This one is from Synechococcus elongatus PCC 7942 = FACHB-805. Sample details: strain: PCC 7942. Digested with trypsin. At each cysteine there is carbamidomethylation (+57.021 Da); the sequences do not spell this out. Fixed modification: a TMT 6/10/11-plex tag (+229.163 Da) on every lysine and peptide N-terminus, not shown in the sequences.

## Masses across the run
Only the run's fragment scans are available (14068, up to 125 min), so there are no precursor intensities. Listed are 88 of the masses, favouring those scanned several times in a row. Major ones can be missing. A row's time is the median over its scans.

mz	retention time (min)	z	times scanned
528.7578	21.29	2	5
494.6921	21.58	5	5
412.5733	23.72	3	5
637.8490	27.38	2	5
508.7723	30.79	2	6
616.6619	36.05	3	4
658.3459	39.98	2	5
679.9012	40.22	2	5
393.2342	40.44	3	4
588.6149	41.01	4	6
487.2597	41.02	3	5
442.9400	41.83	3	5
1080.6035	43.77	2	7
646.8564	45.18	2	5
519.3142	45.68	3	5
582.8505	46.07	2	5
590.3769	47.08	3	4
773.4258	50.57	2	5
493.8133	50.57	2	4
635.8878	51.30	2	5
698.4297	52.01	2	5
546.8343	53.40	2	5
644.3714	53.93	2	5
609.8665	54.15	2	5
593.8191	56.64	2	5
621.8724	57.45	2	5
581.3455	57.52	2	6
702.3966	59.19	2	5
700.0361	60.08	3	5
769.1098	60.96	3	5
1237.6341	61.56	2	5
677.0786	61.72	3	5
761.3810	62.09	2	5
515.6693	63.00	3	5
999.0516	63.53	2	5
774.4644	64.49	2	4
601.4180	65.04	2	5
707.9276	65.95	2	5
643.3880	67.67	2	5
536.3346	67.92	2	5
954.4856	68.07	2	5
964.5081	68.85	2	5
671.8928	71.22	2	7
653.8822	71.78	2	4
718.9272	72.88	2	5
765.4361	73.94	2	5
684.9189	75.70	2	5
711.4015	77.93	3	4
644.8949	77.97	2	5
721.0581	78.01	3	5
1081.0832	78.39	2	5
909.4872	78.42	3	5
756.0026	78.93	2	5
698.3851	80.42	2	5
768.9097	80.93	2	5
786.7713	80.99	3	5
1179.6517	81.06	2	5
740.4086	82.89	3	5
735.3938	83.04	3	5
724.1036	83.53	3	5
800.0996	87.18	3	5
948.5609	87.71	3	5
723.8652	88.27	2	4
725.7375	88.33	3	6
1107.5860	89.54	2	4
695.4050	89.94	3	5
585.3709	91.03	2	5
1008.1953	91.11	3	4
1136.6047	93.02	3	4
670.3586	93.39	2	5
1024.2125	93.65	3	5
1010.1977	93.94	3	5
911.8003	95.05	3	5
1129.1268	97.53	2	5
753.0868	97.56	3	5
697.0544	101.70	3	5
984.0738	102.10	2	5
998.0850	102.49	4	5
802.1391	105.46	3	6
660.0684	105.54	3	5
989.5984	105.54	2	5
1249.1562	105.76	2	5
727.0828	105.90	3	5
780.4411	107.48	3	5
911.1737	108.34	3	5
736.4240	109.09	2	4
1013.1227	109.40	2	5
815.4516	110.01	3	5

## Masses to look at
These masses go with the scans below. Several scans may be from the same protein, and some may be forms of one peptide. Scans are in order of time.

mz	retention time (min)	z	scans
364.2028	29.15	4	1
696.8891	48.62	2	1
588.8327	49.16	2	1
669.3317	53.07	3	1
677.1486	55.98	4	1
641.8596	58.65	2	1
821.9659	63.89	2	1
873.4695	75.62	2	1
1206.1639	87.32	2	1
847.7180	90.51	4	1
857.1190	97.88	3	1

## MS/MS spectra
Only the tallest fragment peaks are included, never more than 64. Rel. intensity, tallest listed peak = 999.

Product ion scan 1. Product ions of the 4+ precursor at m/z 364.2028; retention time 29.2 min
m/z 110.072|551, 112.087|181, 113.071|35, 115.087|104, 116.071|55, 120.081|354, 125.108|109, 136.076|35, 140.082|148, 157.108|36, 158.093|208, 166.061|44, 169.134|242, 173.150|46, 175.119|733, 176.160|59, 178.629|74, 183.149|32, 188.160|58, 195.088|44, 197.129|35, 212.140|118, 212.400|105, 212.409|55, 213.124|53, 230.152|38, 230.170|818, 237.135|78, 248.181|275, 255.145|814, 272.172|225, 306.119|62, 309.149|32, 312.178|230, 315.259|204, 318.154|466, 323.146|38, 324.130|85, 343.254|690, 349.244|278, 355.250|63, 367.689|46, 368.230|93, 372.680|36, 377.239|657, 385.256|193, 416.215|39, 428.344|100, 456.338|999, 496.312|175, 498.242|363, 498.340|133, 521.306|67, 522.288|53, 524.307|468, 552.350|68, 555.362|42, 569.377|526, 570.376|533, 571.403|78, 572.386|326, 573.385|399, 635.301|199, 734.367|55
Suggested sequence: FFVPVHGEHR
Confidence in the match: 99%
From: Ribonuclease J (rnj, Q31M43)
Peak assignments:
m/z 110.072: imm. H
m/z 112.087: imm. R-NH3
m/z 120.081: imm. F
m/z 157.108: y1-H2O+
m/z 158.093: y1-NH3+
m/z 175.119: y1+
m/z 230.170: cleaved tag
m/z 306.119: HGE-H2O internal
m/z 309.149: y5-H2O++
m/z 312.178: y2+
m/z 318.154: y5++
m/z 324.130: HGE internal
m/z 349.244: a1+
m/z 367.689: y6++
m/z 377.239: b1+
m/z 416.215: y7++
m/z 496.312: a2+
m/z 498.242: y4+
m/z 524.307: b2+
m/z 635.301: y5+
m/z 734.367: y6+

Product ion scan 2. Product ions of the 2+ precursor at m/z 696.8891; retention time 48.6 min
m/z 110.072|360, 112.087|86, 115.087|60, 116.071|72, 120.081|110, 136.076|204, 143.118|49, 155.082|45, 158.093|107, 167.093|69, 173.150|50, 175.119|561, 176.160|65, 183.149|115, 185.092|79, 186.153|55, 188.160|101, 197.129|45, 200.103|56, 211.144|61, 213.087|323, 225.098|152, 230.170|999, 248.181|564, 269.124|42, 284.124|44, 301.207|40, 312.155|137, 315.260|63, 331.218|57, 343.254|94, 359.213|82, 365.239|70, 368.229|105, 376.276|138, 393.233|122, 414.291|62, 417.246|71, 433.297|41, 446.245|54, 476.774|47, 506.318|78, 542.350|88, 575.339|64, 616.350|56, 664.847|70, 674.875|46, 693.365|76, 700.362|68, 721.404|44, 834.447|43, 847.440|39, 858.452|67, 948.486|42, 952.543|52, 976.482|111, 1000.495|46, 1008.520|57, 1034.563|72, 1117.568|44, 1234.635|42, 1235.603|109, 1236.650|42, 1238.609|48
Suggested sequence: ESLGFSGTPIR
Confidence in the match: 99%
From: GTPase Der (der, Q31KP9)
Peak assignments:
m/z 112.087: imm. R-NH3
m/z 120.081: imm. F
m/z 158.093: y1-NH3+
m/z 175.119: y1+
m/z 230.170: cleaved tag
m/z 331.218: a1+
m/z 359.213: b1+
m/z 368.229: y3-NH3+
m/z 446.245: b2+
m/z 616.350: b4+
m/z 834.447: y8+
m/z 1008.520: b8+
m/z 1034.563: y10+

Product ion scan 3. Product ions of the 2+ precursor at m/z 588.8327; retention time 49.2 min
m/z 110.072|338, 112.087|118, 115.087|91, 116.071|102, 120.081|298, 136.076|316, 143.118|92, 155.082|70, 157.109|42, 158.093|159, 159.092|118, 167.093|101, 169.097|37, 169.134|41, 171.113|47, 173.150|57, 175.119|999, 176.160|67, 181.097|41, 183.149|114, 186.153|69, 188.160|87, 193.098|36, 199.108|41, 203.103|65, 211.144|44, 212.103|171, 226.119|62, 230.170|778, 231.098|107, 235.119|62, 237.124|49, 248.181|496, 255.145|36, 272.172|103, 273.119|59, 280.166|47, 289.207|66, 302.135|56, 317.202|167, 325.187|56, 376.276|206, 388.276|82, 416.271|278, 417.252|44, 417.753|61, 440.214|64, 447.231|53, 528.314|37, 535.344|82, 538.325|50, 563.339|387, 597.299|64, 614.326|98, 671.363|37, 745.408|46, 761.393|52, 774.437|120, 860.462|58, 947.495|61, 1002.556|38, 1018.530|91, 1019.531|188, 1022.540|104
Suggested sequence: SVFPNLDR
Confidence in the match: 99%
From: Ribonuclease J (rnj, Q31M43)
Peak assignments:
m/z 112.087: imm. R-NH3
m/z 120.081: imm. F
m/z 157.109: y1-H2O+
m/z 158.093: y1-NH3+
m/z 175.119: y1+
m/z 230.170: cleaved tag
m/z 273.119: y2-NH3+
m/z 289.207: a1+
m/z 317.202: b1+
m/z 325.187: PNL internal
m/z 388.276: a2+
m/z 416.271: b2+
m/z 440.214: PNLD internal
m/z 535.344: a3+
m/z 563.339: b3+
m/z 597.299: y5-NH3+
m/z 614.326: y5+
m/z 761.393: y6+
m/z 774.437: b5+
m/z 860.462: y7+
m/z 1002.556: b7+

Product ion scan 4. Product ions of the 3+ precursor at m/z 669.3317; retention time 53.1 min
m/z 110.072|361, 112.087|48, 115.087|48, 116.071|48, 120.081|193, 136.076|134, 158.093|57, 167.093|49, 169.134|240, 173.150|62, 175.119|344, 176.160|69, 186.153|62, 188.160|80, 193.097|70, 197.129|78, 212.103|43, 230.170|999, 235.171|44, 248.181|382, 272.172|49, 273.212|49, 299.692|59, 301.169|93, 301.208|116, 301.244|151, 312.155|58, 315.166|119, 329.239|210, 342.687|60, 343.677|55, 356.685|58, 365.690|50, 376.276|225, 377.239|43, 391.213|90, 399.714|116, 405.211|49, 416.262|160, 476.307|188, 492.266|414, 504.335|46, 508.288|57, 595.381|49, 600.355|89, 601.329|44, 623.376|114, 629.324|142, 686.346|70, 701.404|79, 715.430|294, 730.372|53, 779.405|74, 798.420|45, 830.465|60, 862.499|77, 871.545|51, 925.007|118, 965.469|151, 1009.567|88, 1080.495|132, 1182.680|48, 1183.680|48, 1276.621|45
Suggested sequence: FDHTPVDGETFDIQR
Confidence in the match: 99%
From: Ribonuclease J (rnj, Q31M43)
Peak assignments:
m/z 110.072: imm. H
m/z 112.087: imm. R-NH3
m/z 120.081: imm. F
m/z 158.093: y1-NH3+
m/z 175.119: y1+
m/z 230.170: cleaved tag
m/z 312.155: PVD internal
m/z 315.166: b3++
m/z 356.685: b4-H2O++
m/z 365.690: b4++
m/z 377.239: b1+
m/z 405.211: b5-H2O++
m/z 416.262: y3+
m/z 492.266: b2+
m/z 601.329: a3+
m/z 629.324: b3+
m/z 730.372: b4+
m/z 779.405: y6+
m/z 965.469: y8+
m/z 1080.495: y9+
m/z 1276.621: y11+
Probable co-eluting peptide: VFFPNQK, 2+, precursor 669.40. Ions: y1+ 376.276, b2+ 476.307, y2+ 504.335, b3+ 623.376, y4+ 715.430, y5+ 862.499, y6+ 1009.567

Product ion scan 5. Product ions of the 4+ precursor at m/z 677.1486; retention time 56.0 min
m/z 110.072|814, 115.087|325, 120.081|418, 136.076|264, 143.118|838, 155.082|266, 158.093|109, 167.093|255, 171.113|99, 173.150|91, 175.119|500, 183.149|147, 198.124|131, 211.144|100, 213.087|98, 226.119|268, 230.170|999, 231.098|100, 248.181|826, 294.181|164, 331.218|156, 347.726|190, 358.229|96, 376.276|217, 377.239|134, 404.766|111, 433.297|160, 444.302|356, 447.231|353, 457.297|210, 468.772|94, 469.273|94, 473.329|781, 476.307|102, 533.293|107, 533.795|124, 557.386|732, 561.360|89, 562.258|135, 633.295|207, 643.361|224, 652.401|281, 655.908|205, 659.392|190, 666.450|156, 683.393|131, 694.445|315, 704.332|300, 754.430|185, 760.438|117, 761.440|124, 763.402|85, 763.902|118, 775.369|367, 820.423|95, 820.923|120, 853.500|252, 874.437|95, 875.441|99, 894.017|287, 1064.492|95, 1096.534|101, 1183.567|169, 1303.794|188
Suggested sequence: TILHPQPGISEPLYLGEVKR
Confidence in the match: 90%
From: Ycf51-like protein (Synpcc7942_1786, Q31MA3)
Peak assignments:
m/z 110.072: imm. H
m/z 136.076: imm. Y
m/z 158.093: y1-NH3+
m/z 175.119: y1+
m/z 230.170: cleaved tag
m/z 331.218: b1+
m/z 347.726: b4++
m/z 444.302: b2+
m/z 557.386: b3+
m/z 652.401: y9++
m/z 666.450: a4+
m/z 694.445: b4+
m/z 760.438: y11++
m/z 894.017: y14++
m/z 1303.794: y9+

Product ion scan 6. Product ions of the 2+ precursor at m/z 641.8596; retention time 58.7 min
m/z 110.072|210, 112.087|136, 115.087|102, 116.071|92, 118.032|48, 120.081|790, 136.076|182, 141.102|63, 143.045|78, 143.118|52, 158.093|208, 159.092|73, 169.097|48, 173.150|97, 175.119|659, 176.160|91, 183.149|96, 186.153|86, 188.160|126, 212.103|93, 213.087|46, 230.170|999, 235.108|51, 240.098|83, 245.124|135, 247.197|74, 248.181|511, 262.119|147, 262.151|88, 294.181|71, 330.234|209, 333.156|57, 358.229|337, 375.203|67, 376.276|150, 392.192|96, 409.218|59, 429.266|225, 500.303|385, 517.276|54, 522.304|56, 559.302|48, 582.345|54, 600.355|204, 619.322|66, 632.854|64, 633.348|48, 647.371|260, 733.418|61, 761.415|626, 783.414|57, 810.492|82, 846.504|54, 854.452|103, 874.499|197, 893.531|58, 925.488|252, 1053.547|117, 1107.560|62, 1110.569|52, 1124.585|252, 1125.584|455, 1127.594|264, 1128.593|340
Suggested sequence: QAAFNLFSR
Confidence in the match: 99%
From: Ycf51-like protein (Synpcc7942_1786, Q31MA3)
Peak assignments:
m/z 112.087: imm. R-NH3
m/z 120.081: imm. F
m/z 158.093: y1-NH3+
m/z 175.119: y1+
m/z 230.170: cleaved tag
m/z 235.108: FS internal
m/z 245.124: y2-NH3+
m/z 262.119: FN internal
m/z 262.151: y2+
m/z 330.234: a1+
m/z 333.156: AFN internal
m/z 358.229: b1+
m/z 375.203: FNL internal
m/z 392.192: y3-NH3+
m/z 409.218: y3+
m/z 429.266: b2+
m/z 500.303: b3+
m/z 522.304: y4+
m/z 619.322: y5-NH3+
m/z 632.854: prec-H2O++
m/z 633.348: prec-NH3++
m/z 647.371: b4+
m/z 733.418: a5+
m/z 761.415: b5+
m/z 783.414: y6+
m/z 846.504: a6+
m/z 854.452: y7+
m/z 874.499: b6+
m/z 925.488: y8+

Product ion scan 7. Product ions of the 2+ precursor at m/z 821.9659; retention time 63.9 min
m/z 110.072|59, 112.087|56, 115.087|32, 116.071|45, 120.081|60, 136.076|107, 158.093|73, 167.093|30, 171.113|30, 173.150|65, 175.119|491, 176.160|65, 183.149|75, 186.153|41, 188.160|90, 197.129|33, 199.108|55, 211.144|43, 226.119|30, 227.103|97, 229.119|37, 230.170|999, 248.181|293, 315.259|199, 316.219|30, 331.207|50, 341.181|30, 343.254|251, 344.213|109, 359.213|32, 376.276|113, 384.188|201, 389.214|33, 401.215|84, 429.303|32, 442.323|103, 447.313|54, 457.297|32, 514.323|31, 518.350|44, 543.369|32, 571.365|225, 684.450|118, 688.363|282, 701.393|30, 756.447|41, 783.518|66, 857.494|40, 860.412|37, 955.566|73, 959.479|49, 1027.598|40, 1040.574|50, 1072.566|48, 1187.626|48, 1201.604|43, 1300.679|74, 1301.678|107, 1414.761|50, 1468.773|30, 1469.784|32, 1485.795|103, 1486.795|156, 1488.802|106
Suggested sequence: IVEIVGDSSLPER
Confidence in the match: 99%
From: Nucleoside-diphosphate-sugar epimerases-like (Synpcc7942_0501, Q31QY6)
Peak assignments:
m/z 112.087: imm. R-NH3
m/z 158.093: y1-NH3+
m/z 175.119: y1+
m/z 230.170: cleaved tag
m/z 315.259: a1+
m/z 343.254: b1+
m/z 384.188: y3-NH3+
m/z 401.215: y3+
m/z 442.323: b2+
m/z 543.369: a3+
m/z 571.365: b3+
m/z 684.450: b4+
m/z 688.363: y6+
m/z 783.518: b5+
m/z 860.412: y8+
m/z 955.566: b7+
m/z 959.479: y9+
m/z 1072.566: y10+
m/z 1201.604: y11+
m/z 1300.679: y12+
m/z 1301.678: y12+ 13C
Probable co-eluting peptide: NLGLETVAVEVDR, 2+, precursor 822.46. Ions: y3+ 389.214, b2+ 457.297, b5+ 756.447, b6+ 857.494, b8+ 1027.598, y11+ 1187.626

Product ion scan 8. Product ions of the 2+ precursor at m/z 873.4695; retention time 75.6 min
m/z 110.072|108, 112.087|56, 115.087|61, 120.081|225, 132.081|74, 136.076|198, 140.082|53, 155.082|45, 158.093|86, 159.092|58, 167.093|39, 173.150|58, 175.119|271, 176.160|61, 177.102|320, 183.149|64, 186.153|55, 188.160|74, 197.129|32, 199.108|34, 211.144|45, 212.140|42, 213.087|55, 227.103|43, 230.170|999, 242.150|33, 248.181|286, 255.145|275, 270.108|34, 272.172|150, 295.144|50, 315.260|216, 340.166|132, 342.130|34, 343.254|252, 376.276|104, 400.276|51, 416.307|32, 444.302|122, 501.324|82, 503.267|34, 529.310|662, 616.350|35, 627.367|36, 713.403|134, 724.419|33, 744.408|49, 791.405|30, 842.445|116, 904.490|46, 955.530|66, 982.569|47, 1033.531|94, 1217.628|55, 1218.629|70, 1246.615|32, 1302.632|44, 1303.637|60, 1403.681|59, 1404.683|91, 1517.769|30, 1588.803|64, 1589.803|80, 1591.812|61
Suggested sequence: LTGPDELFDGSLPR
Confidence in the match: 99%
From: Nucleoside-diphosphate-sugar epimerases-like (Synpcc7942_0501, Q31QY6)
Peak assignments:
m/z 112.087: imm. R-NH3
m/z 120.081: imm. F
m/z 155.082: GP internal
m/z 158.093: y1-NH3+
m/z 175.119: y1+
m/z 183.149: LP-CO internal
m/z 211.144: LP internal
m/z 213.087: PD internal
m/z 230.170: cleaved tag
m/z 255.145: y2-NH3+
m/z 270.108: GPD internal
m/z 272.172: y2+
m/z 315.260: a1+
m/z 342.130: PDE internal
m/z 343.254: b1+
m/z 416.307: a2+
m/z 444.302: b2+
m/z 501.324: b3+
m/z 529.310: y5+
m/z 713.403: b5+
m/z 791.405: y7+
m/z 842.445: b6+
m/z 904.490: y8+
m/z 955.530: b7+
m/z 1033.531: y9+
m/z 1217.628: b9+
m/z 1218.629: b9+ 13C
m/z 1302.632: y12+
m/z 1303.637: y12+ 13C
m/z 1403.681: y13+
m/z 1404.683: y13+ 13C

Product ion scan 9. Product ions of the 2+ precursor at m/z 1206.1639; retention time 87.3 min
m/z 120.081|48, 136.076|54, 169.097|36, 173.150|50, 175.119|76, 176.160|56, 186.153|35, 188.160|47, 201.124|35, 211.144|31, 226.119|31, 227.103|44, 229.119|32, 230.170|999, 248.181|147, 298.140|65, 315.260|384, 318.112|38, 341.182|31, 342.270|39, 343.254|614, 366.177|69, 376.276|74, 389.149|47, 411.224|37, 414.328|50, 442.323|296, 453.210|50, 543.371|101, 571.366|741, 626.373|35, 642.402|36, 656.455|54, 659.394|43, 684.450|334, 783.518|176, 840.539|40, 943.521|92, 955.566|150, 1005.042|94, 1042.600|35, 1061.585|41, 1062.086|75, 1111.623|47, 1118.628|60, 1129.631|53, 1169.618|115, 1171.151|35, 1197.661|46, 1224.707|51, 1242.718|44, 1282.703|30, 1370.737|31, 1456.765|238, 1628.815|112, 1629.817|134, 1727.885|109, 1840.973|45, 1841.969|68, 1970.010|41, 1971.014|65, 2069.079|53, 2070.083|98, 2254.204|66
Relative to scan 7, this peptide measures about 768.40 Da heavier. The peaks in common include scan 7's b1+, b2+, b3+, b4+, b5+ and b7+. Moved by the same mass: that scan's y1+ to 943.521 (y9+ here), y3+ to 1169.618 (y11+ here), y6+ to 1456.765 (y14+ here), y8+ to 1628.815 (y16+ here), y9+ to 1727.885 (y17+ here).
Suggested sequence: IVEIVGDSSLPERSPAELLSA
Confidence in the match: 99%
From: Nucleoside-diphosphate-sugar epimerases-like (Synpcc7942_0501, Q31QY6)
Peak assignments:
m/z 169.097: PA internal
m/z 201.124: SL internal
m/z 211.144: LP internal
m/z 227.103: PE internal
m/z 229.119: VE internal
m/z 230.170: cleaved tag
m/z 298.140: PAE internal
m/z 315.260: a1+
m/z 343.254: b1+
m/z 411.224: PAEL internal
m/z 414.328: a2+
m/z 442.323: b2+
m/z 543.371: a3+
m/z 571.366: b3+
m/z 656.455: a4+
m/z 684.450: b4+
m/z 783.518: b5+
m/z 840.539: b6+
m/z 943.521: y9+
m/z 955.566: b7+
m/z 1005.042: b17++
m/z 1042.600: b8+
m/z 1061.585: b18++
m/z 1062.086: b18++ 13C
m/z 1111.623: b9-H2O+
m/z 1129.631: b9+
m/z 1169.618: y11+
m/z 1197.661: prec-NH3++
m/z 1224.707: b10-H2O+
m/z 1242.718: b10+
m/z 1282.703: y12+
m/z 1456.765: y14+
m/z 1628.815: y16+
m/z 1629.817: y16+ 13C
m/z 1727.885: y17+
m/z 1840.973: y18+
m/z 1841.969: y18+ 13C
m/z 1970.010: y19+
m/z 1971.014: y19+ 13C
m/z 2069.079: y20+
m/z 2070.083: y20+ 13C

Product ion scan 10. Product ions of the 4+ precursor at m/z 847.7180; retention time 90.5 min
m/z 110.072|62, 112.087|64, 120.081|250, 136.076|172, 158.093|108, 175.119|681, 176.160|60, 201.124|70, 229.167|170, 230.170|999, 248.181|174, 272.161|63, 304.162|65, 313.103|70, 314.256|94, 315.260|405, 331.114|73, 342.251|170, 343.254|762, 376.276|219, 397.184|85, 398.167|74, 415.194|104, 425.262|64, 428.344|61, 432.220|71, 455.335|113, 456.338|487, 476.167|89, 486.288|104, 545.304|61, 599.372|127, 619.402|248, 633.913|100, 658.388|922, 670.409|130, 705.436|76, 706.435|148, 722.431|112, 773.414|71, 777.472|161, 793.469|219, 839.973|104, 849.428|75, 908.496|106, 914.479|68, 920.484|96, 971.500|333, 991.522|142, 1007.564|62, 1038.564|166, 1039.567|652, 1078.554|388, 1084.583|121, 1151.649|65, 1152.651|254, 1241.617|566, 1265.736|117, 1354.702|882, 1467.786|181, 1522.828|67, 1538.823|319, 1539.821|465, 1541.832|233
Suggested sequence: QQLAEDGLVSLSALVNSQGQLVDAPTVHLR
Confidence in the match: 90%
From: Ribonuclease J (rnj, Q31M43)
Peak assignments:
m/z 110.072: imm. H
m/z 112.087: imm. R-NH3
m/z 158.093: y1-NH3+
m/z 175.119: y1+
m/z 230.170: cleaved tag
m/z 272.161: LSA internal
m/z 425.262: y3+
m/z 486.288: b2+
m/z 599.372: b3+
m/z 670.409: b4+
m/z 722.431: y6+
m/z 793.469: y7+
m/z 908.496: y8+
m/z 914.479: b6+
m/z 971.500: b7+
m/z 1007.564: y9+
m/z 1084.583: b8+
m/z 1541.832: b13+

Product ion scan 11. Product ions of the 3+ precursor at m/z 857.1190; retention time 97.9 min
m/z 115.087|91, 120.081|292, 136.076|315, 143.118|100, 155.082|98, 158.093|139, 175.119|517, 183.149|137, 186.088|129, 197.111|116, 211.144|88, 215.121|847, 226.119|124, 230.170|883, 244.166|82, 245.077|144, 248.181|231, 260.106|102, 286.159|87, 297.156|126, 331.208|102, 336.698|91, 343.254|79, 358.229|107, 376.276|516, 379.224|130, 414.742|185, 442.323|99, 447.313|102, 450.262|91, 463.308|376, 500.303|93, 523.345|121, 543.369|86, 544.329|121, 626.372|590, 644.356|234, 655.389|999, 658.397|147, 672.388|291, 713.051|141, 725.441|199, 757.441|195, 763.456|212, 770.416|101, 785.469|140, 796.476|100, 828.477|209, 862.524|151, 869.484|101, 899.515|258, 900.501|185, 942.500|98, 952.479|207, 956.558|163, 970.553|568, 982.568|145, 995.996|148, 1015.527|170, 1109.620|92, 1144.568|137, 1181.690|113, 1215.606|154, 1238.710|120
Suggested sequence: SLNQLDDEAMQILVDPQAIAR
Confidence in the match: 98%
From: Ycf51-like protein (Synpcc7942_1786, Q31MA3)
Peak assignments:
m/z 158.093: y1-NH3+
m/z 175.119: y1+
m/z 230.170: cleaved tag
m/z 297.156: PQA internal
m/z 544.329: b3+
m/z 655.389: y6+
m/z 672.388: b4+
m/z 770.416: y7+
m/z 785.469: b5+
m/z 869.484: y8+
m/z 900.501: b6+
m/z 982.568: y9+
m/z 1015.527: b7+
m/z 1144.568: b8+
m/z 1215.606: b9+

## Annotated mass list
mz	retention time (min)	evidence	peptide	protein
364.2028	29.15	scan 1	FFVPVHGEHR	rnj
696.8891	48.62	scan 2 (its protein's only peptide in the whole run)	ESLGFSGTPIR	der (rests on one peptide)
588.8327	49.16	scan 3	SVFPNLDR	rnj
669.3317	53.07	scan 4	FDHTPVDGETFDIQR	rnj
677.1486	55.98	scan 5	TILHPQPGISEPLYLGEVKR	Ycf51-like protein (Q31MA3)
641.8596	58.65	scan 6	QAAFNLFSR	Ycf51-like protein (Q31MA3)
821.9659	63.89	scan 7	IVEIVGDSSLPER	Nucleoside-diphosphate-sugar epimerases-like (Q31QY6)
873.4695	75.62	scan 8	LTGPDELFDGSLPR	Nucleoside-diphosphate-sugar epimerases-like (Q31QY6)
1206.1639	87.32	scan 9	IVEIVGDSSLPERSPAELLSA	Nucleoside-diphosphate-sugar epimerases-like (Q31QY6)
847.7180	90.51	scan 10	QQLAEDGLVSLSALVNSQGQLVDAPTVHLR	rnj
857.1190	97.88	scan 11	SLNQLDDEAMQILVDPQAIAR	Ycf51-like protein (Q31MA3)

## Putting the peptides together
- Scans 1, 3, 4 and 10: 4 peptides of Ribonuclease J (rnj, Q31M43). These scans cover residues 183-197, 227-234, 402-411 and 476-505 of its 609 residues.
- Scans 5, 6 and 11: 3 peptides of Ycf51-like protein (Synpcc7942_1786, Q31MA3). These scans cover residues 103-111 and 128-168 of its 175 residues.
- Scans 7, 8 and 9: 3 peptides of Nucleoside-diphosphate-sugar epimerases-like (Synpcc7942_0501, Q31QY6). These scans cover residues 163-176 and 196-216 of its 216 residues.